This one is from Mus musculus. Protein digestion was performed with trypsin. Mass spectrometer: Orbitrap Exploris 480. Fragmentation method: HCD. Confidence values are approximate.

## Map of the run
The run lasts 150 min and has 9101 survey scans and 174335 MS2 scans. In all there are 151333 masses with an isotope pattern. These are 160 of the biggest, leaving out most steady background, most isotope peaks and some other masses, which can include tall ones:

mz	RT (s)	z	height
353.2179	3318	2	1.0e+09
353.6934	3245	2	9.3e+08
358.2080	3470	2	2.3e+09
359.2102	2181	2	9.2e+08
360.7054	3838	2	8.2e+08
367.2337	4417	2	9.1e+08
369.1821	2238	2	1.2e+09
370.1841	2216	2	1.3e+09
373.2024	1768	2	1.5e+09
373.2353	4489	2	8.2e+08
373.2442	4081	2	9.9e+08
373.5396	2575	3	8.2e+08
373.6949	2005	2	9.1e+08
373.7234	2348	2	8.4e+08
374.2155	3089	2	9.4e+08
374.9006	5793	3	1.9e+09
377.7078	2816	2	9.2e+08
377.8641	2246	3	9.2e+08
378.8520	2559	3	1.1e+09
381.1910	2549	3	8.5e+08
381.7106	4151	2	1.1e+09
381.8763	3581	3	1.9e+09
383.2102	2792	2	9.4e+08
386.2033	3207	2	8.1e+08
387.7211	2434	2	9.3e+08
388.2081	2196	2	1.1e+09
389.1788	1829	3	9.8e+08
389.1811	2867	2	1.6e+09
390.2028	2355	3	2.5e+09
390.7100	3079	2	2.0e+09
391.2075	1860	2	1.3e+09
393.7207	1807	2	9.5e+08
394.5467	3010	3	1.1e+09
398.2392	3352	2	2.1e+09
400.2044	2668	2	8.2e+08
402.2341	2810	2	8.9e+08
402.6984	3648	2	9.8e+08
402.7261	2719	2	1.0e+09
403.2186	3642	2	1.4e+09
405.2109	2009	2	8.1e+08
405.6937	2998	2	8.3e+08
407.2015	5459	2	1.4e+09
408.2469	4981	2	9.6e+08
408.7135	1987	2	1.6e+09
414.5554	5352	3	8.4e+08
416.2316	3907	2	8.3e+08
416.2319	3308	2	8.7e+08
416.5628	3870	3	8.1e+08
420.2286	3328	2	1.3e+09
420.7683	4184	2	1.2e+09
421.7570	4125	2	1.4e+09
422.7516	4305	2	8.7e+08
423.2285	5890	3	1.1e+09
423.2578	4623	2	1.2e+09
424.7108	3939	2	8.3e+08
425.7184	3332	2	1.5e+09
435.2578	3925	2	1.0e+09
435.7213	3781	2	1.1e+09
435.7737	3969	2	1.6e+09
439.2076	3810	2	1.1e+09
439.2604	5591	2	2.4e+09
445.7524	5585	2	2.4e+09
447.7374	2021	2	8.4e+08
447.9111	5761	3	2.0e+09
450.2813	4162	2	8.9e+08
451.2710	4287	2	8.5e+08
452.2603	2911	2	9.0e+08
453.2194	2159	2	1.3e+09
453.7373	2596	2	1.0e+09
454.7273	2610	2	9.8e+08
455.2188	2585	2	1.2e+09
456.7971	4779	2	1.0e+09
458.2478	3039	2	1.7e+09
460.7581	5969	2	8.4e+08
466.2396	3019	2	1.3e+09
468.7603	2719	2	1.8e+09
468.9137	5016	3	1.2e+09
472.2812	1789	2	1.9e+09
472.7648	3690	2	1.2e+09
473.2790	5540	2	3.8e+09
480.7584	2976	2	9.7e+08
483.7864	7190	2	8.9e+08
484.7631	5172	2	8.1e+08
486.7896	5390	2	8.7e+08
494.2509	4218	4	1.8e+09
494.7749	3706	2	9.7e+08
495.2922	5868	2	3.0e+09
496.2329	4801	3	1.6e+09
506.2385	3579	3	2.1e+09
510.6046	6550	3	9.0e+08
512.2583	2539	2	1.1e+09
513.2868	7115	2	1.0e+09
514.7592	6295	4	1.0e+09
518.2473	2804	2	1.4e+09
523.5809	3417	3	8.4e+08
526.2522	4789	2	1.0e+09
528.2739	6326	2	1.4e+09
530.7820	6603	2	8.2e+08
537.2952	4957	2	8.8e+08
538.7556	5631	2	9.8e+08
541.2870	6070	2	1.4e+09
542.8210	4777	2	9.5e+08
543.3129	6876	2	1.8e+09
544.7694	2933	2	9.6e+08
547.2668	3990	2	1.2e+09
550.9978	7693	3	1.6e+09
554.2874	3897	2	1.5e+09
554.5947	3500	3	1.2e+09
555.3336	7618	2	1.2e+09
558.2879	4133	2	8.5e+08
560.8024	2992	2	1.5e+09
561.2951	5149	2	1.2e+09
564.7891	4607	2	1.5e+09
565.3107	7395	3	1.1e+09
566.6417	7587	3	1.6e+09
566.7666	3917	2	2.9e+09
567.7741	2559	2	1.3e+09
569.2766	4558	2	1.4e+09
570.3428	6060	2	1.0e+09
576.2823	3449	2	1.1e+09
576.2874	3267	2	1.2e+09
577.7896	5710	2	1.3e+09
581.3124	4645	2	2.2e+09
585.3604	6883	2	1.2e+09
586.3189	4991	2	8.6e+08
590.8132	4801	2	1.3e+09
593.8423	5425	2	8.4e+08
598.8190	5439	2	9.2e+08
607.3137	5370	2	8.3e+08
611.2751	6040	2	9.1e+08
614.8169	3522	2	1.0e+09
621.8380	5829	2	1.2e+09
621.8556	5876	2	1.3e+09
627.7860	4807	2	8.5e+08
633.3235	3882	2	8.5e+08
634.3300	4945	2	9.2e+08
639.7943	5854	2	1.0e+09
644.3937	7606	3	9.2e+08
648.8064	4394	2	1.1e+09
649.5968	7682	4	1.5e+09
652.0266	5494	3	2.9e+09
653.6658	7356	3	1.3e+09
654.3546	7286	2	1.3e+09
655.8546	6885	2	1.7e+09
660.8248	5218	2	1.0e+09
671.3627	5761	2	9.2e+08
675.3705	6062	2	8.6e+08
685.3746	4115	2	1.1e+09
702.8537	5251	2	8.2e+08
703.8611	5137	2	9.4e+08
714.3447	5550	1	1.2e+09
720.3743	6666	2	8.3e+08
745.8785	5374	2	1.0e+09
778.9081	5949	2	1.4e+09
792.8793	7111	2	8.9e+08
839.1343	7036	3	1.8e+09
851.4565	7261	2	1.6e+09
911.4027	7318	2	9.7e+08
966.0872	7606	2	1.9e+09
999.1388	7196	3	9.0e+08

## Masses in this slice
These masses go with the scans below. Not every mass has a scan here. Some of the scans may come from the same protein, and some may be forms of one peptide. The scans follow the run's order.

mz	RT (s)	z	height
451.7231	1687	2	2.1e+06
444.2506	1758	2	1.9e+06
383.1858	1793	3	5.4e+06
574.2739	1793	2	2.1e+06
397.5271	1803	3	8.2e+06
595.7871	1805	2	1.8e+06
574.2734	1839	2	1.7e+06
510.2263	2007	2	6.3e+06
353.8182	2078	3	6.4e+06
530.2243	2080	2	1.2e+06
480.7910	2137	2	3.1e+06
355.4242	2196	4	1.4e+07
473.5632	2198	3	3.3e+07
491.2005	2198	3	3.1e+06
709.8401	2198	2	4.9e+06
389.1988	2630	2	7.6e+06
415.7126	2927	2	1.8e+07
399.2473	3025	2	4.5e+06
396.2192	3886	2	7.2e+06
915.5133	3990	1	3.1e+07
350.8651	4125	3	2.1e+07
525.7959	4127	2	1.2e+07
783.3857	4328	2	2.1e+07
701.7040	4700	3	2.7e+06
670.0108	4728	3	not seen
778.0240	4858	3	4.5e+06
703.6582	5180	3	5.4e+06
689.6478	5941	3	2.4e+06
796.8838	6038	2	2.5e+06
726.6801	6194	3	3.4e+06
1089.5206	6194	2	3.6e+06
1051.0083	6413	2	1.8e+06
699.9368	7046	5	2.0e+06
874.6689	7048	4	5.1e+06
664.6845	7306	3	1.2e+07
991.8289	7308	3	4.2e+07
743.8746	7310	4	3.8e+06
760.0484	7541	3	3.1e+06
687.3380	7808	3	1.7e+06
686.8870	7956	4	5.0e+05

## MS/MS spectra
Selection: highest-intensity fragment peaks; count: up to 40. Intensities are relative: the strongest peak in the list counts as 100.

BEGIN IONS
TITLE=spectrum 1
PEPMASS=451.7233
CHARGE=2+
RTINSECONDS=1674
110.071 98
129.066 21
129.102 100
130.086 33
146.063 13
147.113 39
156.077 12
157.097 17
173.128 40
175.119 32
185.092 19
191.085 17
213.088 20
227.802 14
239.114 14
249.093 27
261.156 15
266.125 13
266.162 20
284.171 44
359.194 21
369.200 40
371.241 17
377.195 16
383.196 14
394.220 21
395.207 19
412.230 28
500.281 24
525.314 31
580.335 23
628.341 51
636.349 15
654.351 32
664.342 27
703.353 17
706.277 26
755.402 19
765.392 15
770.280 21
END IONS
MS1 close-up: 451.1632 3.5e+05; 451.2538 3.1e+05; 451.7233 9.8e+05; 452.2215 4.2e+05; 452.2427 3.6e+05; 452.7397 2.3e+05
Peak annotations: y1 at 147.113 | y2 at 284.171 | y3 at 412.230 | y4 at 525.314 | y5 at 654.351 | y6 at 755.402 | b2 at 249.093 | y1-H2O at 129.102 | y1-NH3 at 130.086 | y2-H2O at 266.162 | y3-H2O at 394.220 | y3-NH3 at 395.207 | y5-H2O at 636.349 | y6-H2O 2+ at 369.200 | b2-CH4SO at 185.092 | immonium H at 110.071
ID: M[Oxidation]TEIQHK (confidence 0.99)
Source protein: ATP-dependent RNA helicase DDX18 (Ddx18, Q8K363)

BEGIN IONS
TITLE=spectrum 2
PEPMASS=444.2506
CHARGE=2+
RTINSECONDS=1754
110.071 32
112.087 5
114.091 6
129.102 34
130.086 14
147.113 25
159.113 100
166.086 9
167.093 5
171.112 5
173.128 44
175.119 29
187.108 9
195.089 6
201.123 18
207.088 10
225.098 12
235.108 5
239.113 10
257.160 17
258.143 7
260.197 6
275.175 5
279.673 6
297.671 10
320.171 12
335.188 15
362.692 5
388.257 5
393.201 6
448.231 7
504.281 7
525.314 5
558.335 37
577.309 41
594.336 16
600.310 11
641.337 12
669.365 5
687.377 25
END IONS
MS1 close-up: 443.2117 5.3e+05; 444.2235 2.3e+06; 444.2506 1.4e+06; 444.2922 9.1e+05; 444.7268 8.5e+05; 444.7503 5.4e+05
Peak annotations: y1 at 175.119 | y5 at 558.335 | y5 2+ at 279.673 | y6 at 687.377 | b2 at 201.123 | y6-H2O at 669.365 | y6-H2O 2+ at 335.188 | a2 at 173.128 | immonium R-NH3 at 112.087
ID: TVEPTGKR (confidence 0.90)
Source protein: RNA-binding protein Ro60 (RO60, O08848)

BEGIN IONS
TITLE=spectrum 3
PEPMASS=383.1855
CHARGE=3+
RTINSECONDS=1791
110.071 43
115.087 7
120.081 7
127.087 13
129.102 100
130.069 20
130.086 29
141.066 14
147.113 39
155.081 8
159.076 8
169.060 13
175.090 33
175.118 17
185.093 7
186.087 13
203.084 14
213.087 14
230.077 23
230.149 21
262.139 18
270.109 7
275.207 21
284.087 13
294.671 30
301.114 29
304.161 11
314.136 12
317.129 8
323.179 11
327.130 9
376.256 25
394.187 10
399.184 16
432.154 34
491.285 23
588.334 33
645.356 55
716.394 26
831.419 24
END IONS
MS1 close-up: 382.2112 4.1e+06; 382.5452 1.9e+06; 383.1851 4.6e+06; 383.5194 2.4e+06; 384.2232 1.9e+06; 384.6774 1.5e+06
Peak annotations: y1 at 147.113 | y2 at 275.207 | y3 at 376.256 | y4 at 491.285 | y5 at 588.334 | y5 2+ at 294.671 | y6 at 645.356 | y6 2+ at 323.179 | y7 at 716.394 | y8 at 831.419 | b2 at 203.084 | b3 at 317.129 | b4 at 432.154 | y1-H2O at 129.102 | y1-NH3 at 130.086 | a2 at 175.090 | GP-CO internal at 127.087 | GP internal at 155.081 | PD-CO internal at 185.093 | AN internal at 186.087 | PD internal at 213.087 | ND internal at 230.077 | TK internal at 230.149 | GPD internal at 270.109 | AND internal at 301.114 | PDT internal at 314.136
ID: MANDAGPDTKK (confidence 0.99)
Source protein: ATP-dependent RNA helicase DDX18 (Ddx18, Q8K363)

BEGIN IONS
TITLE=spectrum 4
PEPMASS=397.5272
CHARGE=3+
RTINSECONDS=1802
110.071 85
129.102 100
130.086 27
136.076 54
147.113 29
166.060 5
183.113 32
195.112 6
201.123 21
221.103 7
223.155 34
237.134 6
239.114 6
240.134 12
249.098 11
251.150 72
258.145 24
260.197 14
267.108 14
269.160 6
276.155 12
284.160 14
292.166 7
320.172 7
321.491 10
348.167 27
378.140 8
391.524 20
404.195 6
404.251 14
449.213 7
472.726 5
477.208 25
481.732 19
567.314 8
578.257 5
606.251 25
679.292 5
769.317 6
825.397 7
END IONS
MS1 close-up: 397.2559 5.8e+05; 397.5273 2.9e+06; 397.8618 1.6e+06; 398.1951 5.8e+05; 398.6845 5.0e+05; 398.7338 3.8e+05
Peak annotations: y1 at 147.113 | y2 at 276.155 | y3 at 404.251 | y4 at 567.314 | y4 2+ at 284.160 | y6 at 825.397 | y7 2+ at 481.732 | y7 3+ at 321.491 | y1-H2O at 129.102 | y1-NH3 at 130.086 | y2-H2O at 258.145 | y6-H2O 2+ at 404.195 | y7-H2O 2+ at 472.726 | b3-H2O at 348.167 | b4-H2O at 477.208 | b5-H2O at 606.251 | b6-H2O at 769.317 | b7-H2O 2+ at 449.213 | a2 at 201.123 | precursor-H2O 3+ at 391.524 | VH internal at 237.134 | HE-CO internal at 239.114 | HE-H2O internal at 249.098 | HE internal at 267.108 | YK internal at 292.166 | immonium H at 110.071 | immonium Y at 136.076
ID: EVHEEYKEK (confidence 0.99)
Source protein: RNA-binding protein Ro60 (RO60, O08848)

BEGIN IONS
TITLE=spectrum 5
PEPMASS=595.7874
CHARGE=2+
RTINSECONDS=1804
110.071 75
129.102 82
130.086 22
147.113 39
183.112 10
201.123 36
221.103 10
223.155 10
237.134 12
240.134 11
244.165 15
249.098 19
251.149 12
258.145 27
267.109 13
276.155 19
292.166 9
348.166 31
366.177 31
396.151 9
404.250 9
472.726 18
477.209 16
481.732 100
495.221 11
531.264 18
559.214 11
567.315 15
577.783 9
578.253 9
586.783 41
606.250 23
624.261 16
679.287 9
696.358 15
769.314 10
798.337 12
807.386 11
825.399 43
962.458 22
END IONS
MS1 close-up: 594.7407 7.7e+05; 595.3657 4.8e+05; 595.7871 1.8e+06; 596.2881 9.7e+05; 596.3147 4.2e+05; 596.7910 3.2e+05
Same neutral mass as scan 4, at another charge and at about the same time. Shared peaks include scan 4's y1, y2, y3, y4, y6 and y7 2+.
Peak annotations: y1 at 147.113 | y2 at 276.155 | y3 at 404.250 | y4 at 567.315 | y5 at 696.358 | y6 at 825.399 | y7 at 962.458 | y7 2+ at 481.732 | y8 2+ at 531.264 | b3 at 366.177 | b4 at 495.221 | b5 at 624.261 | y1-H2O at 129.102 | y1-NH3 at 130.086 | y2-H2O at 258.145 | y6-H2O at 807.386 | y7-H2O 2+ at 472.726 | b3-H2O at 348.166 | b4-H2O at 477.209 | b5-H2O at 606.250 | b6-H2O at 769.314 | a2 at 201.123 | precursor-H2O 2+ at 586.783 | VH internal at 237.134 | HE-H2O internal at 249.098 | HE internal at 267.109 | YK internal at 292.166 | HEE internal at 396.151 | HEEY internal at 559.214 | immonium H at 110.071
ID: EVHEEYKEK (confidence 0.99)
Source protein: RNA-binding protein Ro60 (RO60, O08848)

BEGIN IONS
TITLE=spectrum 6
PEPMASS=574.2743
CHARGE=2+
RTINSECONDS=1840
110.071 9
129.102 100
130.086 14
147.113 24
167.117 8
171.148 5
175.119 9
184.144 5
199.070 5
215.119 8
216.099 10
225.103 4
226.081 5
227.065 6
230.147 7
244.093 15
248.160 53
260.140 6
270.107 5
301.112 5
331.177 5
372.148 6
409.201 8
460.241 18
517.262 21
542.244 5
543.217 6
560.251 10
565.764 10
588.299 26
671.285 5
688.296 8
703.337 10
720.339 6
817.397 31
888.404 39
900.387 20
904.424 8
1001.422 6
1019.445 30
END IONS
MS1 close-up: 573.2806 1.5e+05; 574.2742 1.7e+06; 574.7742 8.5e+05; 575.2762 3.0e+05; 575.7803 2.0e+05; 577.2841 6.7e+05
Peak annotations: y1 at 147.113 | y2 at 248.160 | y4 at 460.241 | y5 at 517.262 | y6 at 588.299 | y7 at 703.337 | y9 at 888.404 | y10 at 1019.445 | b2 at 260.140 | b3 at 331.177 | b5 at 560.251 | b7 at 688.296 | b9 at 900.387 | b10 at 1001.422 | y1-H2O at 129.102 | y1-NH3 at 130.086 | y2-H2O at 230.147 | b5-H2O at 542.244 | b5-NH3 at 543.217 | b7-NH3 at 671.285 | precursor-NH3 2+ at 565.764 | DAG internal at 244.093 | GPD internal at 270.107 | AND internal at 301.112 | ANDA internal at 372.148
ID: KMANDAGPDTK (confidence 0.99)
Source protein: ATP-dependent RNA helicase DDX18 (Ddx18, Q8K363)

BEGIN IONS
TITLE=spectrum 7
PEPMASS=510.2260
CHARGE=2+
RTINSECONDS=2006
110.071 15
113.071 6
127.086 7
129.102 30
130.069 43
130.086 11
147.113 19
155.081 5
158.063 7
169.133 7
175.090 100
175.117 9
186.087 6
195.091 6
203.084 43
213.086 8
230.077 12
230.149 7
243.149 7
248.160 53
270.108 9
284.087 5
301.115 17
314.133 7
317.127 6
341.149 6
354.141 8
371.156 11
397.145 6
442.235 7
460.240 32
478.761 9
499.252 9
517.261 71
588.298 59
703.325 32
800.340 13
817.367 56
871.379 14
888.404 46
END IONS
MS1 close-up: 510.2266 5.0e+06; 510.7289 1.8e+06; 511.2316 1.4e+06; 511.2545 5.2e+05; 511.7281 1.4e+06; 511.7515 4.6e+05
Compared with scan 6, this peptide measures about 128.10 Da lighter. Shared peaks include that scan's y1, y2, y4, y5, y6, y7 and y9. Moved by the same mass: that scan's b3 to 203.084 (b2 here).
Peak annotations: y1 at 147.113 | y2 at 248.160 | y4 at 460.240 | y5 at 517.261 | y6 at 588.298 | y7 at 703.325 | y8 at 817.367 | y9 at 888.404 | b2 at 203.084 | b3 at 317.127 | y1-H2O at 129.102 | y1-NH3 at 130.086 | y2-H2O at 230.149 | y5-H2O at 499.252 | y8-NH3 at 800.340 | y9-NH3 at 871.379 | a2 at 175.090 | GP-CO internal at 127.086 | GP internal at 155.081 | AN internal at 186.087 | PD internal at 213.086 | ND internal at 230.077 | GPD internal at 270.108 | AND internal at 301.115 | PDT internal at 314.133 | GPDT internal at 371.156
ID: MANDAGPDTK (confidence 0.99)
Source protein: ATP-dependent RNA helicase DDX18 (Ddx18, Q8K363)

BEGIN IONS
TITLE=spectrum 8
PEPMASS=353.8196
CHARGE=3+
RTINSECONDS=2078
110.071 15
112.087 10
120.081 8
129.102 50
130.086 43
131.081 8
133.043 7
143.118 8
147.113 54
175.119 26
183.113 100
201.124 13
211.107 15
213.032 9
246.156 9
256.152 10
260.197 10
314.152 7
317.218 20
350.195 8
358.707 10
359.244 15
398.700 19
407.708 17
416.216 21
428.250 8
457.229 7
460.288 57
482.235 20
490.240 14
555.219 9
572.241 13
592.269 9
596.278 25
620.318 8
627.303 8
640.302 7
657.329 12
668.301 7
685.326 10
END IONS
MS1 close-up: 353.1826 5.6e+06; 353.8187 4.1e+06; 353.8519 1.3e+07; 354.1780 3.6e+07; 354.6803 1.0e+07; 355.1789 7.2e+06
Peak annotations: y1 at 175.119 | y3 at 490.240 | y4 at 627.303 | y4 2+ at 314.152 | a1 at 133.043 | immonium H at 110.071 | immonium R-NH3 at 112.087
ID: C[Carbamidomethyl]SGQHWER (confidence 0.90)
Source protein: Stromal cell-derived factor 2-like protein 1 (Sdf2l1, Q9ESP1)

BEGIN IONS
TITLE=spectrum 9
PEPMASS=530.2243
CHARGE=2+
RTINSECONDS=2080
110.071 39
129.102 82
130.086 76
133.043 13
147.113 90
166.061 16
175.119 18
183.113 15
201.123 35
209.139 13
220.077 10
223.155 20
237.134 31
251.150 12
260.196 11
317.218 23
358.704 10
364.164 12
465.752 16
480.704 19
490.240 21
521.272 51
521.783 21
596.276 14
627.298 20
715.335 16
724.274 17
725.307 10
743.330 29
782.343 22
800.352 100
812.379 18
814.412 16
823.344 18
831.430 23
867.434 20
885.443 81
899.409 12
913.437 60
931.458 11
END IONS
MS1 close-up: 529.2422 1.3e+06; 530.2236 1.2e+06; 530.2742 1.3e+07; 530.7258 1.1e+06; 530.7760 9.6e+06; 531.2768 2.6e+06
The same neutral mass as scan 8, at another charge and at about the same time. The peaks in common include that scan's y1, y3 and y4.
Peak annotations: y1 at 175.119 | y3 at 490.240 | y4 at 627.298 | y6 at 812.379 | y7 at 899.409 | a1 at 133.043 | a2 at 220.077 | immonium H at 110.071
ID: C[Carbamidomethyl]SGQHWER (confidence 0.90)
Source protein: Stromal cell-derived factor 2-like protein 1 (Sdf2l1, Q9ESP1)
Further peaks fit a co-eluting peptide: EVDRNEGLK, charge 2, m/z 530.27; its peaks: y1 at 147.113 | y2 at 260.196 | y3 at 317.218 | b6 at 743.330 | b7 at 800.352 | y7 at 831.430 | b8 at 913.437

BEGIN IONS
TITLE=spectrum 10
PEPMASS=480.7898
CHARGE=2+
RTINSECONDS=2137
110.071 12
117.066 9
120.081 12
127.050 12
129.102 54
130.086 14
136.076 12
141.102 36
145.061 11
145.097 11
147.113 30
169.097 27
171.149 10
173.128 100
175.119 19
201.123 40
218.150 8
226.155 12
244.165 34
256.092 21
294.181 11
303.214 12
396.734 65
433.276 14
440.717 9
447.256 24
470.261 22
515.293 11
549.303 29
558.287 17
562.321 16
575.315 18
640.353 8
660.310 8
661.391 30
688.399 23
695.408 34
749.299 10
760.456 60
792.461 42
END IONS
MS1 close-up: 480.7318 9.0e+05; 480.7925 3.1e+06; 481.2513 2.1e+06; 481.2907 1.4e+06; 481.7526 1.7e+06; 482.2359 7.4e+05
Peak annotations: y1 at 147.113 | y4 at 433.276 | y5 at 562.321 | y6 at 661.391 | y7 at 760.456 | b2 at 201.123 | y1-H2O at 129.102 | y1-NH3 at 130.086 | a2 at 173.128
ID: TVVVETGKK (confidence 0.99)
Source protein: TOX high mobility group box family member 4 (Tox4, Q8BU11)

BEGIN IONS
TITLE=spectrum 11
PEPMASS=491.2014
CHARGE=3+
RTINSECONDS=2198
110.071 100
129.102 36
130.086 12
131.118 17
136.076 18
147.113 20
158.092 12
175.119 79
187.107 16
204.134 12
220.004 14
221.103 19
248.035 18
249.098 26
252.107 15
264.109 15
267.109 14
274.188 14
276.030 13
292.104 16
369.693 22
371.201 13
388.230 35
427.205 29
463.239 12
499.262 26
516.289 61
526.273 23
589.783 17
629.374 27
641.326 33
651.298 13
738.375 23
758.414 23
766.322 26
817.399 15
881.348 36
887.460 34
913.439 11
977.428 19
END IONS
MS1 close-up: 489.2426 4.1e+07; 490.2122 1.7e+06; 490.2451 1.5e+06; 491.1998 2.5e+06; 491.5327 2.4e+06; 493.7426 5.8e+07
Peak annotations: y1 at 175.119 | y2 at 274.188 | y3 at 388.230 | y4 at 516.289 | y5 at 629.374 | y6 at 758.414 | y7 at 887.460 | y1-NH3 at 158.092 | y3-NH3 at 371.201 | y4-NH3 at 499.262 | HE-H2O internal at 249.098 | HE internal at 267.109 | immonium H at 110.071
ID: EHQHEEIQNVR and an iron(III) ion in place of three protons (+52.911 Da), position not fixed by the fragments (confidence 0.90)
Source protein: Atlastin-3 (Atl3, Q91YH5)

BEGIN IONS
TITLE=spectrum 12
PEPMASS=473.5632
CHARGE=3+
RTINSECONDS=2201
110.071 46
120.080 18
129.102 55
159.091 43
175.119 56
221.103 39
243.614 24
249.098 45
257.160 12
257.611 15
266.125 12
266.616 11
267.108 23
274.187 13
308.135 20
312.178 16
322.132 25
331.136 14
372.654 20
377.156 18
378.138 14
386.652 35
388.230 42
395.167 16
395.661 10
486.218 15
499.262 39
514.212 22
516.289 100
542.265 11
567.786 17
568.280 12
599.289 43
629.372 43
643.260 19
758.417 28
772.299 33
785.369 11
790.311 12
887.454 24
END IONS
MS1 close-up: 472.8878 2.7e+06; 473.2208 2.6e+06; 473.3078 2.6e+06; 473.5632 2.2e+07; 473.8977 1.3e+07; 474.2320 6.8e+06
Compared with scan 11, this peptide measures about 52.91 Da lighter. Recurring here: scan 11's y1, y2, y3, y4, y5, y6 and y7.
Peak annotations: y1 at 175.119 | y2 at 274.187 | y3 at 388.230 | y4 at 516.289 | y5 at 629.372 | y6 at 758.417 | y7 at 887.454 | b2 at 267.108 | b3 at 395.167 | b4 2+ at 266.616 | b5 2+ at 331.136 | b6 at 790.311 | b6 2+ at 395.661 | y2-NH3 at 257.160 | y4-NH3 at 499.262 | y9-H2O 2+ at 567.786 | y9-NH3 2+ at 568.280 | b2-H2O at 249.098 | b3-H2O at 377.156 | b3-NH3 at 378.138 | b4-H2O at 514.212 | b4-H2O 2+ at 257.611 | b5-H2O at 643.260 | b5-H2O 2+ at 322.132 | b6-H2O at 772.299 | b6-H2O 2+ at 386.652 | HQ internal at 266.125 | immonium H at 110.071
ID: EHQHEEIQNVR (confidence 0.99)
Source protein: Atlastin-3 (Atl3, Q91YH5)

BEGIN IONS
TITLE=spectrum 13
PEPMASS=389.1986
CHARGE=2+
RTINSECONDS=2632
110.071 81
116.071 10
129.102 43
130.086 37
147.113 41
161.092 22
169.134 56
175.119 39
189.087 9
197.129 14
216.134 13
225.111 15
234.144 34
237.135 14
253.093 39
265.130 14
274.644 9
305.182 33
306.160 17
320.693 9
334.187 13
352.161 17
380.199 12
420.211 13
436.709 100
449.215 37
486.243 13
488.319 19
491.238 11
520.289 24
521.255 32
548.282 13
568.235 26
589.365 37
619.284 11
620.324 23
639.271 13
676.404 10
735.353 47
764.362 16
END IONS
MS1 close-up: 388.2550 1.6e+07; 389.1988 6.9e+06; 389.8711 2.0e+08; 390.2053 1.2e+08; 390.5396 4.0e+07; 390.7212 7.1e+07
Peak annotations: nothing assigned
ID: unknown
Part of the spectrum fits: VPVHDVTDASK, charge 3, m/z 389.87; its peaks: y1 at 147.113 | b2 at 197.129 | y2 at 234.144 | y3 at 305.182 | y4 at 420.211 | y5 at 521.255 | b5 at 548.282 | y6 at 620.324 | y7 at 735.353

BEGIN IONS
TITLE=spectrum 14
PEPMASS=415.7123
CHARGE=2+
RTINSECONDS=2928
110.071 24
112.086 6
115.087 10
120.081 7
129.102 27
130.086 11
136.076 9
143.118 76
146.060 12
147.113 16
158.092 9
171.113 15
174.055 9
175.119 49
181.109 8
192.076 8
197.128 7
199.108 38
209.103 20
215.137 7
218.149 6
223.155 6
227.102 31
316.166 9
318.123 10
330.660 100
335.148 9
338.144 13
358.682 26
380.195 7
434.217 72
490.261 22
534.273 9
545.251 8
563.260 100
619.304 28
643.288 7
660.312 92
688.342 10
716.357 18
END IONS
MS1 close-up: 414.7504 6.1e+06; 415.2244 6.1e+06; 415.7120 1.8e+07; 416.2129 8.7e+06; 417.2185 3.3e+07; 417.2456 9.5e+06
Peak annotations: y1 at 175.119 | y2 at 335.148 | y3 at 434.217 | y4 at 563.260 | y5 at 660.312 | y5 2+ at 330.660 | y6 2+ at 380.195 | b2 at 171.113 | y1-NH3 at 158.092 | y2-NH3 at 318.123 | y4-H2O at 545.251 | y5-NH3 at 643.288 | a2 at 143.118 | VP internal at 197.128 | PE-CO internal at 199.108 | PE internal at 227.102 | immonium R-NH3 at 112.086
ID: AVPEVC[Carbamidomethyl]R (confidence 0.99)
Source protein: RNA-binding protein Ro60 (RO60, O08848)

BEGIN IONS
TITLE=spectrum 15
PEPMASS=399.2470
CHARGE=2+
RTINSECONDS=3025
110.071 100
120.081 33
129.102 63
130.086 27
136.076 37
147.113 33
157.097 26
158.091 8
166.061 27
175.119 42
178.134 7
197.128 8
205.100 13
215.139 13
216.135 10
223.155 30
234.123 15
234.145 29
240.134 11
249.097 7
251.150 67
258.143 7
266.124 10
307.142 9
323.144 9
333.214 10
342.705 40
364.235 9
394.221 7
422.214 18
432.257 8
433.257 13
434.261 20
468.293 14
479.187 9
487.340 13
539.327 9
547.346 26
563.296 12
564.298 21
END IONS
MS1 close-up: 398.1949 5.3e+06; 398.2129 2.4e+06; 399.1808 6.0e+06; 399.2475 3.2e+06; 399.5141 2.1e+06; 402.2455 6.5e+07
Peak annotations: y1 at 147.113 | y2 at 234.145 | y3 at 333.214 | y4 at 434.261 | y5 at 547.346 | y6 2+ at 342.705 | b2 at 251.150 | b3 at 364.235 | y1-H2O at 129.102 | y1-NH3 at 130.086 | y2-H2O at 216.135 | a2 at 223.155 | IT-H2O internal at 197.128 | IT internal at 215.139 | immonium H at 110.071
ID: LHITVSK (confidence 0.99)
Source protein: Ras-related GTP-binding protein C (Rragc, Q99K70)

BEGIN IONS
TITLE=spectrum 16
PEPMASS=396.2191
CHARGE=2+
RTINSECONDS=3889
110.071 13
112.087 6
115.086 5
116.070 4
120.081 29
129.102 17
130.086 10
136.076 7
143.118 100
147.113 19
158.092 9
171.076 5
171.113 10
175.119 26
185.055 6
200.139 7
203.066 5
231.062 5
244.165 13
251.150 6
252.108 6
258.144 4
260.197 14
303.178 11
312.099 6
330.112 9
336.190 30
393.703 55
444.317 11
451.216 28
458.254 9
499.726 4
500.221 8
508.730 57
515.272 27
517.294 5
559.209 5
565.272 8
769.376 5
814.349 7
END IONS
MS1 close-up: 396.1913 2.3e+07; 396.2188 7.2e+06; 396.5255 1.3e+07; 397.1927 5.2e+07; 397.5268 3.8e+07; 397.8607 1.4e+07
Peak annotations: y1 at 147.113 | y2 at 260.197 | y4 at 444.317 | y1-H2O at 129.102 | y1-NH3 at 130.086 | b3-H2O at 330.112
ID: ESMAIIK (confidence 0.90)
Source protein: Ras-related GTP-binding protein C (Rragc, Q99K70)

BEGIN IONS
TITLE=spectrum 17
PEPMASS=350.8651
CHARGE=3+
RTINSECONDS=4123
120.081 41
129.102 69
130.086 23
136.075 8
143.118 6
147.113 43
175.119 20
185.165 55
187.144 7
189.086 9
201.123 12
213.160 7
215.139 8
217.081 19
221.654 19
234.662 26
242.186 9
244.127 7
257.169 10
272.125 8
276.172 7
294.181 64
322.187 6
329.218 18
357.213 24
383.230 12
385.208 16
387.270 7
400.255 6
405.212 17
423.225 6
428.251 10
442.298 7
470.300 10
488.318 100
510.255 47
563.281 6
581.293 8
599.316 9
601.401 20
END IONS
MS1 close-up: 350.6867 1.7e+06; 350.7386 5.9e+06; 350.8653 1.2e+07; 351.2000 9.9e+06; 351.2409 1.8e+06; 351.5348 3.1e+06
Peak annotations: y1 at 147.113 | y2 at 294.181 | y3 at 423.225 | y4 at 510.255 | y5 at 581.293 | b2 at 242.186 | b3 at 357.213 | b4 at 470.300 | y1-H2O at 129.102 | y1-NH3 at 130.086 | y2-H2O at 276.172 | y3-H2O at 405.212 | y5-H2O at 563.281 | a3 at 329.218 | KDIA internal at 428.251 | immonium F at 120.081
ID: LKDIASEFK (confidence 0.99)
Source protein: Atlastin-3 (Atl3, Q91YH5)

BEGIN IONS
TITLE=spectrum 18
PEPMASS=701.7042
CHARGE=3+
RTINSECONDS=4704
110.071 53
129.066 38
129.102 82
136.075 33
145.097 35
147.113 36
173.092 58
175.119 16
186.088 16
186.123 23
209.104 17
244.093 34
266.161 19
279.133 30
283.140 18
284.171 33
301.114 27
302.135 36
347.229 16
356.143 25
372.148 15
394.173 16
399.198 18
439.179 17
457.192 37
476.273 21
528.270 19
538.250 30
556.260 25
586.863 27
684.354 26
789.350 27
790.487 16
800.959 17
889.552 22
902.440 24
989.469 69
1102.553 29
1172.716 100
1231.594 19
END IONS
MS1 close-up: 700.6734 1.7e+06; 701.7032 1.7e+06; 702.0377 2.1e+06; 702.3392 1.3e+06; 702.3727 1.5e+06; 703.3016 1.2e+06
Peak annotations: y1 at 147.113 | y2 at 284.171 | y11 at 1172.716 | y11 2+ at 586.863 | y15 2+ at 800.959 | b2 at 129.066 | b3 at 186.088 | b4 at 301.114 | b5 at 372.148 | y1-H2O at 129.102 | y2-H2O at 266.161 | b10-H2O 2+ at 457.192 | AGD internal at 244.093 | immonium H at 110.071
ID: GAGDAMENGKPGPVQVVLVHK (confidence 0.90)
Source protein: Atlastin-3 (Atl3, Q91YH5)
Further peaks fit a co-eluting peptide: TAELSLDQFHDK, charge 2, m/z 702.34; its peaks: b2 at 173.092 | b3 at 302.135 | y3 at 399.198 | y6 at 789.350 | y7 at 902.440 | y8 at 989.469 | y9 at 1102.553 | y10 at 1231.594

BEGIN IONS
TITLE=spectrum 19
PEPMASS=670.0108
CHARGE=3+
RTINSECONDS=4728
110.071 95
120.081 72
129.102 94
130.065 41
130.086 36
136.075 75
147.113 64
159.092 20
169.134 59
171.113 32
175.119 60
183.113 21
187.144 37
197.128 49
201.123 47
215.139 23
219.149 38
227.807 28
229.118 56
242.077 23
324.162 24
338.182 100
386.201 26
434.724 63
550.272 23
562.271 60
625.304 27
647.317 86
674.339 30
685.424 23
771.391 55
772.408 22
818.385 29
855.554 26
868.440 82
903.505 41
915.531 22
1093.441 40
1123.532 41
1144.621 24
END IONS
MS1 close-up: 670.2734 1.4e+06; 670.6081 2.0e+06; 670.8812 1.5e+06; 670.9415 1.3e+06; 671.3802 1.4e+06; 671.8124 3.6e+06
Peak annotations: y1 at 147.113 | y6 at 674.339 | y7 at 771.391 | y7 2+ at 386.201 | y8 at 868.440 | y8 2+ at 434.724 | b2 at 215.139 | y1-H2O at 129.102 | y1-NH3 at 130.086 | b2-H2O at 197.128 | a2 at 187.144
ID: LTTLANGEAAPTPPPDSEVK (confidence 0.90)
Source protein: ATP-dependent RNA helicase DDX18 (Ddx18, Q8K363)

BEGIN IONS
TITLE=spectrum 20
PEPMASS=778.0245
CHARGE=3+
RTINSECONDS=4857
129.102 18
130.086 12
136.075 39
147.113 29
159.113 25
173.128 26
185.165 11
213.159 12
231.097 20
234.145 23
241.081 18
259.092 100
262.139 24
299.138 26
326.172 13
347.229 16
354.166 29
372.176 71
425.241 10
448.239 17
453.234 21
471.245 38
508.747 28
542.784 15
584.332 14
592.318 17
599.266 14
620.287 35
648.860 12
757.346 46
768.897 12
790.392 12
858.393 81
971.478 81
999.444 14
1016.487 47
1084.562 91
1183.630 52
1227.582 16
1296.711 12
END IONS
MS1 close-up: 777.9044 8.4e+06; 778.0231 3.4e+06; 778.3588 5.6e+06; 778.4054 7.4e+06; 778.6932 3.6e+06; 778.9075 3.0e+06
Peak annotations: y1 at 147.113 | y7 at 790.392 | y9 at 1016.487 | y9 2+ at 508.747 | y1-H2O at 129.102 | y1-NH3 at 130.086 | y9-NH3 at 999.444 | a2 at 159.113
ID: SVPVDSAEAQSGGMPEETLENGK (confidence 0.60)
Source protein: ATP-dependent RNA helicase DDX18 (Ddx18, Q8K363), if the peptide is right
Further peaks fit a co-eluting peptide: EEIVLLTHGDSVDK, charge 2, m/z 777.90; its peaks: b2 at 259.092 | y2 at 262.139 | b3 at 372.176 | y4 at 448.239 | b4 at 471.245 | b5 at 584.332 | y6 at 620.287 | y7 at 757.346 | y8 at 858.393 | y9 at 971.478 | y10 at 1084.562 | y11 at 1183.630 | y12 at 1296.711

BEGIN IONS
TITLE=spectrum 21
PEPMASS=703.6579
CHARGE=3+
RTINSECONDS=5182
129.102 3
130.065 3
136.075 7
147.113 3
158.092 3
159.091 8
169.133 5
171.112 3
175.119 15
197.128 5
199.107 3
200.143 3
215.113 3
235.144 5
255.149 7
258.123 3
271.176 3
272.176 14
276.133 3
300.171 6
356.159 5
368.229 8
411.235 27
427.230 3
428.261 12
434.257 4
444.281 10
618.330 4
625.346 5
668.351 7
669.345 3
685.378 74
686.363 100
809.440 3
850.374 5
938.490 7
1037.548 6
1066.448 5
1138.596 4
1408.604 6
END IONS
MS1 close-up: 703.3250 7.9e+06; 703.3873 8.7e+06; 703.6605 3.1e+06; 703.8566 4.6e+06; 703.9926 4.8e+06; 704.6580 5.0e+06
Peak annotations: nothing assigned
ID: unassigned

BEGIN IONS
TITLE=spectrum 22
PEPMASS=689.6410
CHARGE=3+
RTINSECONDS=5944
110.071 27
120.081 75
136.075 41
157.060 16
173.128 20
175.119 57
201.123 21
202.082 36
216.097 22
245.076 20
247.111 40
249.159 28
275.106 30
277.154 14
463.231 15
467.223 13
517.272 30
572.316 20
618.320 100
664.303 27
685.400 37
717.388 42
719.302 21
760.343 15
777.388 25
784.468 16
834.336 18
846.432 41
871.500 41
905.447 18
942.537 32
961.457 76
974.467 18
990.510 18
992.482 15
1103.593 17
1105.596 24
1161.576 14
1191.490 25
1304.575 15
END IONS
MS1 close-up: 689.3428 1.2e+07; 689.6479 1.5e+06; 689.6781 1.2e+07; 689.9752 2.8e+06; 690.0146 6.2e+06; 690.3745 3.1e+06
Peak annotations: y1 at 175.119 | y3 at 467.223 | y6 at 834.336 | y9 at 1191.490 | y10 at 1304.575 | y12 2+ at 760.343 | immonium H at 110.071 | immonium F at 120.081 | immonium Y at 136.075
ID: LGFTESQIDEIDHDYER (confidence 0.90)
Source protein: Receptor-interacting serine/threonine-protein kinase 1 (Ripk1, Q60855)
Further peaks fit a co-eluting peptide: SNPVHEIQSLDEVTNLDR, charge 3, m/z 689.34; its peaks: b2 at 202.082 | y4 at 517.272 | y5 at 618.320 | b6 at 664.303 | y6 at 717.388 | b7 at 777.388 | y7 at 846.432 | b8 at 905.447 | y8 at 961.457 | b9 at 992.482 | y10 at 1161.576

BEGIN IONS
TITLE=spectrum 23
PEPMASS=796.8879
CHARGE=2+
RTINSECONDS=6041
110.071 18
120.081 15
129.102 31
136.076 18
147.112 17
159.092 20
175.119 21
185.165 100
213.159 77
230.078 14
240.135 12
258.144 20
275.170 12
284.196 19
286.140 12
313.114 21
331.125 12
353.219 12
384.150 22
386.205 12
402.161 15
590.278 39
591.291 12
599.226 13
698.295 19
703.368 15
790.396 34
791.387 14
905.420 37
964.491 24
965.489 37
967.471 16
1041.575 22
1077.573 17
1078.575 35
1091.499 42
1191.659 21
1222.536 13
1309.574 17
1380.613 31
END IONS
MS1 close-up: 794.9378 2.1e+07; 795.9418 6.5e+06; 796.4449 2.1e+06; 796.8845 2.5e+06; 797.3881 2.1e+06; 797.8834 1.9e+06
Peak annotations: y1 at 147.112 | y2 at 275.170 | y5 at 590.278 | y6 at 703.368 | y7 at 790.396 | y8 at 905.420 | y9 at 1091.499 | y10 at 1222.536 | y11 at 1309.574 | y12 at 1380.613 | b2 at 213.159 | b3 at 284.196 | y1-H2O at 129.102 | y2-NH3 at 258.144 | y3-H2O at 386.205 | b4-H2O at 353.219 | a2 at 185.165 | immonium W at 159.092
ID: IVASMWDSLGEEQK (confidence 0.99)
Source protein: TOX high mobility group box family member 4 (Tox4, Q8BU11) (or a close relative)
Further peaks fit a co-eluting peptide: DNTALLTQVQTTMR, charge 2, m/z 796.40; its peaks: y1 at 175.119 | b2 at 230.078 | b3 at 331.125 | b4 at 402.161 | y8 at 964.491 | y9 at 1077.573

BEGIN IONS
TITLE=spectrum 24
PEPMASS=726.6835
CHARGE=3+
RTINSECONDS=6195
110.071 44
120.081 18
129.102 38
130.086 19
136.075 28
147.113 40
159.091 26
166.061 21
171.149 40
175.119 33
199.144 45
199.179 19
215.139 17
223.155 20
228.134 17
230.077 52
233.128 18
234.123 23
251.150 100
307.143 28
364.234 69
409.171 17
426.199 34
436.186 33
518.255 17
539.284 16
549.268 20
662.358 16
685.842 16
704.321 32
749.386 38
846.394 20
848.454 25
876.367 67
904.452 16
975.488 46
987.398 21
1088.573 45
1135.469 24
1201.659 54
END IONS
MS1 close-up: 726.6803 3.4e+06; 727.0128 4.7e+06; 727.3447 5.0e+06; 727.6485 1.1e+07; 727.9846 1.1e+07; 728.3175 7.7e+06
Peak annotations: y1 at 147.113 | y3 at 436.186 | y4 at 549.268 | y5 at 662.358 | y6 at 749.386 | y7 at 848.454 | y1-H2O at 129.102 | y1-NH3 at 130.086
ID: MTANSVLEPGNSEVSLIC[Carbamidomethyl]EK (confidence 0.90)
Source protein: RNA-binding protein Ro60 (RO60, O08848)
Further peaks fit a co-eluting peptide: DNLTLWTSDMQGDGEEQNK, charge 3, m/z 727.65; its peaks: b2 at 230.077 | y4 at 518.255 | y6 at 704.321 | y8 at 876.367 | y10 at 1135.469

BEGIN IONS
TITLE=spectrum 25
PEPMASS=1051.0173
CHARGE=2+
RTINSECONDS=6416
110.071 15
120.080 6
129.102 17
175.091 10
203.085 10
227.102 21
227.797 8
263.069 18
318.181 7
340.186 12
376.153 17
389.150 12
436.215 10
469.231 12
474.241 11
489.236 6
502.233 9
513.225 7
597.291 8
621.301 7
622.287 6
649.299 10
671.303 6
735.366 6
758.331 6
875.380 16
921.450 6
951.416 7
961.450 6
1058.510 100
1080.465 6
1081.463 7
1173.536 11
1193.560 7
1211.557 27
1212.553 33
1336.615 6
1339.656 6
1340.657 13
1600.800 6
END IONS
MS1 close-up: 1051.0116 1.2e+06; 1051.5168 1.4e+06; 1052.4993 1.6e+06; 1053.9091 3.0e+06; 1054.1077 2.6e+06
Peak annotations: y4 at 513.225 | y6 at 671.303 | y7 at 758.331 | y12 at 1211.557 | y13 at 1339.656 | b2 at 203.085 | b4 at 389.150 | b5 at 502.233 | b6 at 649.299 | y12-H2O at 1193.560 | a2 at 175.091 | a5 at 474.241 | GIF internal at 318.181 | immonium H at 110.071 | immonium F at 120.080 | y12 isotope at 1212.553
ID: AMEGIFIKPGADLSTGHDEL (confidence 0.90)
Source protein: Stromal cell-derived factor 2-like protein 1 (Sdf2l1, Q9ESP1)

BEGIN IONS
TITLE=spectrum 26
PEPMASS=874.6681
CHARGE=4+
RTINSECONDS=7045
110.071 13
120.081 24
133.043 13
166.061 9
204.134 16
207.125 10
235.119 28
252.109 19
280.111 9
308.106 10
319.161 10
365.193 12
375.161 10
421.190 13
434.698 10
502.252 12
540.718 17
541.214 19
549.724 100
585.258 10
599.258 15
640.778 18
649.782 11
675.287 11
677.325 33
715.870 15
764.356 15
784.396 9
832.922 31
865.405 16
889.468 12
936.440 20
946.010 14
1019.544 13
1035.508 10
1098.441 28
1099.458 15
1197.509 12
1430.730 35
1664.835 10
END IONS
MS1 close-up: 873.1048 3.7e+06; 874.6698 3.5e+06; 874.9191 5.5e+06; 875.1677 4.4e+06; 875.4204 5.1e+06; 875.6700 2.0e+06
Peak annotations: y2 at 204.134 | y3 at 319.161 | y6 at 677.325 | y7 at 764.356 | y8 at 865.405 | y9 at 936.440 | y10 at 1035.508 | y14 at 1430.730 | y14 2+ at 715.870 | y15 2+ at 784.396 | y16 at 1664.835 | y16 2+ at 832.922 | y17 2+ at 889.468 | y18 2+ at 946.010 | y19 2+ at 1019.544 | b2 at 252.109 | b3 at 365.193 | b4 at 502.252 | b6 2+ at 375.161 | b9 at 1098.441 | b9 2+ at 549.724 | b10 at 1197.509 | b10 2+ at 599.258 | b11 2+ at 649.782 | b9-H2O 2+ at 540.718 | b9-NH3 2+ at 541.214 | b11-H2O 2+ at 640.778 | PH-CO internal at 207.125 | PH internal at 235.119 | C[Carbamidomethyl]F-CO internal at 280.111 | C[Carbamidomethyl]F internal at 308.106 | C[Carbamidomethyl]FL internal at 421.190 | immonium H at 110.071 | immonium F at 120.081 | immonium C(cam) at 133.043
ID: NHIHSC[Carbamidomethyl]FSDVTC[Carbamidomethyl]FLLPHPGLQVATSPNFDGK (confidence 0.99)
Source protein: Atlastin-3 (Atl3, Q91YH5)

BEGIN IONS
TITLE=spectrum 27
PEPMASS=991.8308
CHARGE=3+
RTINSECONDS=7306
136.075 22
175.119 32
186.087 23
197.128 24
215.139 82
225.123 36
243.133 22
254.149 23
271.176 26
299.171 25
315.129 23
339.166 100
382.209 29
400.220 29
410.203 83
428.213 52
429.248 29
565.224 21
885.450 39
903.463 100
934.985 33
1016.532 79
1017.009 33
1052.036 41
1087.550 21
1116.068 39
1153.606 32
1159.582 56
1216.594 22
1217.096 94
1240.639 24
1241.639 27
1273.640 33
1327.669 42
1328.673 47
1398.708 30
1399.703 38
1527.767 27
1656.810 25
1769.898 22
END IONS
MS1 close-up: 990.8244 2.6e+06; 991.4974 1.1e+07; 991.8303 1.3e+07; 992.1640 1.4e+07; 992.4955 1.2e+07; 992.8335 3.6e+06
Peak annotations: y1 at 175.119 | y9 at 903.463 | y10 at 1016.532 | y11 at 1153.606 | y12 at 1240.639 | y13 at 1327.669 | y14 at 1398.708 | y15 at 1527.767 | y16 at 1656.810 | y17 at 1769.898 | y17 2+ at 885.450 | y18 2+ at 934.985 | y20 2+ at 1052.036 | y21 2+ at 1087.550 | y22 2+ at 1116.068 | y23 2+ at 1159.582 | y24 2+ at 1217.096 | y25 2+ at 1273.640 | b2 at 243.133 | b5 at 428.213 | y27-H2O 2+ at 1328.673 | b2-H2O at 225.123 | b4-H2O at 339.166 | b5-H2O at 410.203 | a2 at 215.139 | a5 at 400.220 | GGA internal at 186.087 | LGGA internal at 299.171 | immonium Y at 136.075 | y12 isotope at 1241.639 | y14 isotope at 1399.703
ID: ELGGAIDSGAAYVLEQ[Deamidated]ASSHIGNSTQAAVR (confidence 0.70)
Source protein: Atlastin-3 (Atl3, Q91YH5), if the peptide is right

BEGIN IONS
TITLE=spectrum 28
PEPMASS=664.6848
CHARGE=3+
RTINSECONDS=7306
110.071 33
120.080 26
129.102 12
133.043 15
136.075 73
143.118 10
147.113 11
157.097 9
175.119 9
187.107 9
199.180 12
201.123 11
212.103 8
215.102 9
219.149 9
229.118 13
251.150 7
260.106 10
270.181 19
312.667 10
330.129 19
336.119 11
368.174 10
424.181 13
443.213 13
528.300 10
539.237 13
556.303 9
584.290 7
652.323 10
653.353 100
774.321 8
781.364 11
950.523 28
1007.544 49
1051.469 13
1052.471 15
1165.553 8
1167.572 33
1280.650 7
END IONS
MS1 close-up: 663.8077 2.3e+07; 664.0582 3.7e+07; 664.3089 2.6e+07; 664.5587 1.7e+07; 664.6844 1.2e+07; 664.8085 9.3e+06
Peak annotations: y1 at 175.119 | y4 at 556.303 | y5 at 653.353 | y8 at 950.523 | y9 at 1007.544 | y10 at 1167.572 | y10 2+ at 584.290 | y11 at 1280.650 | b2 at 157.097 | b3 at 270.181 | a2 at 129.102 | DV-CO internal at 187.107 | SI internal at 201.123 | DV internal at 215.102 | LD internal at 229.118 | DVD internal at 330.129 | LDVD internal at 443.213 | immonium H at 110.071 | immonium C(cam) at 133.043
ID: VGILDVDLC[Carbamidomethyl]GPSIPHMLR (confidence 0.99)
Source protein: Cytosolic Fe-S cluster assembly factor NUBP2 (Nubp2, Q9R061)
Further peaks fit a co-eluting peptide: MVHNGIEYGDMQLIC[Carbamidomethyl]EAYHLMK, charge 4, m/z 663.81; its peaks: y1 at 147.113 | b3 at 368.174 | b5 at 539.237 | b6 at 652.323 | b7 at 781.364 | y8 at 1051.469

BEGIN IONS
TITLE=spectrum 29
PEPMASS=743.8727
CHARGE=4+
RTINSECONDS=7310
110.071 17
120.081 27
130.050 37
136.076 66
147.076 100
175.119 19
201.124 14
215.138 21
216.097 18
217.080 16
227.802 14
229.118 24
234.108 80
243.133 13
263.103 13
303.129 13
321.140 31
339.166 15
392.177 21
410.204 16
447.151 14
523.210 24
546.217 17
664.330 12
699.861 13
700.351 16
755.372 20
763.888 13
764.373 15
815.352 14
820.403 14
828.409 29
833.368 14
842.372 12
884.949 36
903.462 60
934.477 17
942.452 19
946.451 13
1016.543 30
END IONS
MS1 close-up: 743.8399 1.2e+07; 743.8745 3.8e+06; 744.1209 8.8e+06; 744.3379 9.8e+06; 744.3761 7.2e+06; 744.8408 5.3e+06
Peak annotations: y1 at 175.119 | y9 at 903.462 | y10 at 1016.543 | y13 2+ at 664.330 | y14 2+ at 699.861 | y15 2+ at 763.888 | y16 2+ at 828.409 | y17 2+ at 884.949 | y18 2+ at 934.477 | b2 at 243.133 | b11 at 942.452 | y15-NH3 2+ at 755.372 | b4-H2O at 339.166 | b5-H2O at 410.204 | a2 at 215.138 | ID-CO internal at 201.124 | SGA internal at 216.097 | ID internal at 229.118 | NST internal at 303.129 | immonium H at 110.071 | immonium Y at 136.076
ID: ELGGAIDSGAAYVLEQASSHIGNSTQAAVR (confidence 0.90)
Source protein: Atlastin-3 (Atl3, Q91YH5)

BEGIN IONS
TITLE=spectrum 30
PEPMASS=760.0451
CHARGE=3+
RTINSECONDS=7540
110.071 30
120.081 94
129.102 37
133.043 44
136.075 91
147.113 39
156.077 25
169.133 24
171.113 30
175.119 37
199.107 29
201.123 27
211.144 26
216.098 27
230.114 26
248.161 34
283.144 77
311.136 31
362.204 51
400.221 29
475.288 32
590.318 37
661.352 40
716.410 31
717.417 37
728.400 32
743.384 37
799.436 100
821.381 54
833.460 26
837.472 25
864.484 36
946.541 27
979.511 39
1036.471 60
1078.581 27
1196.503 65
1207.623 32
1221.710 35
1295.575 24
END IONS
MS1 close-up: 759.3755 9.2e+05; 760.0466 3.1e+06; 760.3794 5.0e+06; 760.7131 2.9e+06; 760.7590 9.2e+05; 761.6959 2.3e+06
Peak annotations: y1 at 147.113 | y2 at 248.161 | y3 at 362.204 | y4 at 475.288 | y5 at 590.318 | y6 at 661.352 | y7 at 821.381 | y9 at 1036.471 | y10 at 1196.503 | y11 at 1295.575 | b6 at 728.400 | b7 at 799.436 | y1-H2O at 129.102 | a2 at 230.114 | AV internal at 171.113 | PL internal at 211.144 | SQ internal at 216.098 | immonium F at 120.081 | immonium C(cam) at 133.043
ID: QEPLLFALAVC[Carbamidomethyl]SQC[Carbamidomethyl]ADINTK (confidence 0.99)
Source protein: RNA-binding protein Ro60 (RO60, O08848)

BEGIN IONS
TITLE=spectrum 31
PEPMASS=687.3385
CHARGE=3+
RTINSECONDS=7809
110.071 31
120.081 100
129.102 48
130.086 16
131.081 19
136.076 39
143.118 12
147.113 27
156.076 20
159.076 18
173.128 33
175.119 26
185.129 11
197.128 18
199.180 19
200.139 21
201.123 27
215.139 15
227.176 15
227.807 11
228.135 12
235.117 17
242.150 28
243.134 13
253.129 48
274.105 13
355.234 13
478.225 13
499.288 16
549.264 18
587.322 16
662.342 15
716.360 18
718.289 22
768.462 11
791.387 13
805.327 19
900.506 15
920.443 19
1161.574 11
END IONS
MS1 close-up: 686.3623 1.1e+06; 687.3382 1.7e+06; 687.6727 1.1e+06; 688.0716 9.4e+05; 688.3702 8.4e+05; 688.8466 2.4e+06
Peak annotations: y1 at 156.076 | y2 at 253.129 | y6 at 718.289 | y7 at 805.327 | b2 at 159.076 | b5 at 499.288 | b8 at 768.462 | y2-H2O at 235.117 | a2 at 131.081 | immonium H at 110.071 | immonium F at 120.081
ID: TGLQVIGVIENMSGFTC[Carbamidomethyl]PH (confidence 0.90)
Source protein: Cytosolic Fe-S cluster assembly factor NUBP2 (Nubp2, Q9R061)

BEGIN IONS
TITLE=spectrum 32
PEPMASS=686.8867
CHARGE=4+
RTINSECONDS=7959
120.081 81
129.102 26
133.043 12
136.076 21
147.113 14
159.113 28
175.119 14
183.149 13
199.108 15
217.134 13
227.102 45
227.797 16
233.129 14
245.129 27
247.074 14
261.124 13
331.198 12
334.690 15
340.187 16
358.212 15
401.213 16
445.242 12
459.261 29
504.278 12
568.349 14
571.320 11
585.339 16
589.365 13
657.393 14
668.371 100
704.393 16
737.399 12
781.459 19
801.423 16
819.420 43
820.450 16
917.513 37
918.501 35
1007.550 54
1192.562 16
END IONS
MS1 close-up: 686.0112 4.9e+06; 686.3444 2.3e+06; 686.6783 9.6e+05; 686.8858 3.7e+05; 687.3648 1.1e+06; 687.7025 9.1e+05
Peak annotations: y1 at 147.113 | y3 at 331.198 | y4 at 445.242 | y6 at 657.393 | y7 at 820.450 | y8 at 917.513 | y8 2+ at 459.261 | b14 2+ at 801.423 | y1-H2O at 129.102 | b3-NH3 at 340.187 | immonium F at 120.081 | immonium Y at 136.076
ID: LKDIASEFKEQLQALIPYVLNPSK (confidence 0.90)
Source protein: Atlastin-3 (Atl3, Q91YH5)
Further peaks fit a co-eluting peptide: FSANVSWLFPELPGLPER, charge 3, m/z 687.03; its peaks: y1 at 175.119 | y3 at 401.213 | y5 at 571.320 | y6 at 668.371 | y7 at 781.459 | y9 at 1007.550

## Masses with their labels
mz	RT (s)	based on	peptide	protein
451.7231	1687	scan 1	M[Oxidation]TEIQHK	Ddx18
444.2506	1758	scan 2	TVEPTGKR	RO60
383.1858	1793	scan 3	MANDAGPDTKK	Ddx18
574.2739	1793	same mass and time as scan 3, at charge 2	MANDAGPDTKK	Ddx18
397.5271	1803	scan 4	EVHEEYKEK	RO60
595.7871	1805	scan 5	EVHEEYKEK	RO60
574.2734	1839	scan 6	KMANDAGPDTK	Ddx18
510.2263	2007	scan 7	MANDAGPDTK	Ddx18
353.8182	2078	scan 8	C[Carbamidomethyl]SGQHWER	Sdf2l1
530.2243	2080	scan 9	C[Carbamidomethyl]SGQHWER	Sdf2l1
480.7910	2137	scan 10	TVVVETGKK	Tox4
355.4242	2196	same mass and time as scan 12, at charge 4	EHQHEEIQNVR	Atl3
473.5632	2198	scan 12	EHQHEEIQNVR	Atl3
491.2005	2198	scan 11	EHQHEEIQNVR with an iron(III) ion in place of three protons (+52.911 Da) (unlocalised)	Atl3
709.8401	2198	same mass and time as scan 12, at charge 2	EHQHEEIQNVR	Atl3
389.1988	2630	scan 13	unassigned	-
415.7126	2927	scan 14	AVPEVC[Carbamidomethyl]R	RO60
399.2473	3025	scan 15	LHITVSK	Rragc
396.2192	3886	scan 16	ESMAIIK	Rragc
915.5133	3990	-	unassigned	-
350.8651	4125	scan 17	LKDIASEFK	Atl3
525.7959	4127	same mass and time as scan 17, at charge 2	LKDIASEFK	Atl3
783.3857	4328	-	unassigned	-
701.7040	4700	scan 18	GAGDAMENGKPGPVQVVLVHK	Atl3
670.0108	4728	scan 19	LTTLANGEAAPTPPPDSEVK	Ddx18
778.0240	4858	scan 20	SVPVDSAEAQSGGMPEETLENGK (uncertain)	Ddx18, if the peptide is right
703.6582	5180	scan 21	unassigned	-
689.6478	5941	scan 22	LGFTESQIDEIDHDYER	Ripk1
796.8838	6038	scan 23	IVASMWDSLGEEQK	Tox4 (or a close relative)
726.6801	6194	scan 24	MTANSVLEPGNSEVSLIC[Carbamidomethyl]EK	RO60
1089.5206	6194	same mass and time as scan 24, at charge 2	MTANSVLEPGNSEVSLIC[Carbamidomethyl]EK	RO60
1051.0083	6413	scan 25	AMEGIFIKPGADLSTGHDEL	Sdf2l1
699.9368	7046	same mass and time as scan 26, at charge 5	NHIHSC[Carbamidomethyl]FSDVTC[Carbamidomethyl]FLLPHPGLQVATSPNFDGK	Atl3
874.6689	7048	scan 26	NHIHSC[Carbamidomethyl]FSDVTC[Carbamidomethyl]FLLPHPGLQVATSPNFDGK	Atl3
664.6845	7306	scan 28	VGILDVDLC[Carbamidomethyl]GPSIPHMLR	Nubp2
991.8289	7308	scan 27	ELGGAIDSGAAYVLEQ[Deamidated]ASSHIGNSTQAAVR (uncertain)	Atl3, if the peptide is right
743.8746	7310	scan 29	ELGGAIDSGAAYVLEQASSHIGNSTQAAVR	Atl3
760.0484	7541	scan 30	QEPLLFALAVC[Carbamidomethyl]SQC[Carbamidomethyl]ADINTK	RO60
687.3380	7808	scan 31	TGLQVIGVIENMSGFTC[Carbamidomethyl]PH	Nubp2
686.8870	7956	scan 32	LKDIASEFKEQLQALIPYVLNPSK	Atl3

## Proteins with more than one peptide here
- Scans 1, 3, 6, 7 and 19: 5 peptides of ATP-dependent RNA helicase DDX18 (Ddx18, Q8K363). These scans cover residues 90-109, 117-128 and 192-198 of its 660 residues. Scan 20 may belong here too.
- Scans 2, 4, 5, 14, 24 and 30: 5 peptides of RNA-binding protein Ro60 (RO60, O08848). These scans cover residues 89-108, 114-120, 208-216, 288-307 and 363-370 of its 538 residues.
- Scans 8, 9 and 25: 2 peptides of Stromal cell-derived factor 2-like protein 1 (Sdf2l1, Q9ESP1). These scans cover residues 149-156 and 202-221 of its 221 residues.
- Scans 10 and 23: 2 peptides of TOX high mobility group box family member 4 (Tox4, Q8BU11). These scans cover residues 200-208 and 256-269 of its 619 residues. 1 of the peptides could also come from a close relative.
- Scans 11, 12, 17, 18, 26, 29 and 32: 6 peptides of Atlastin-3 (Atl3, Q91YH5). These scans cover residues 14-34, 240-305 and 498-527 of its 541 residues. Scan 27 may belong here too.
- Scans 15 and 16: 2 peptides of Ras-related GTP-binding protein C (Rragc, Q99K70). These scans cover residues 156-162 and 312-318 of its 398 residues.
- Scans 28 and 31: 2 peptides of Cytosolic Fe-S cluster assembly factor NUBP2 (Nubp2, Q9R061). These scans cover residues 50-67 and 184-202 of its 275 residues.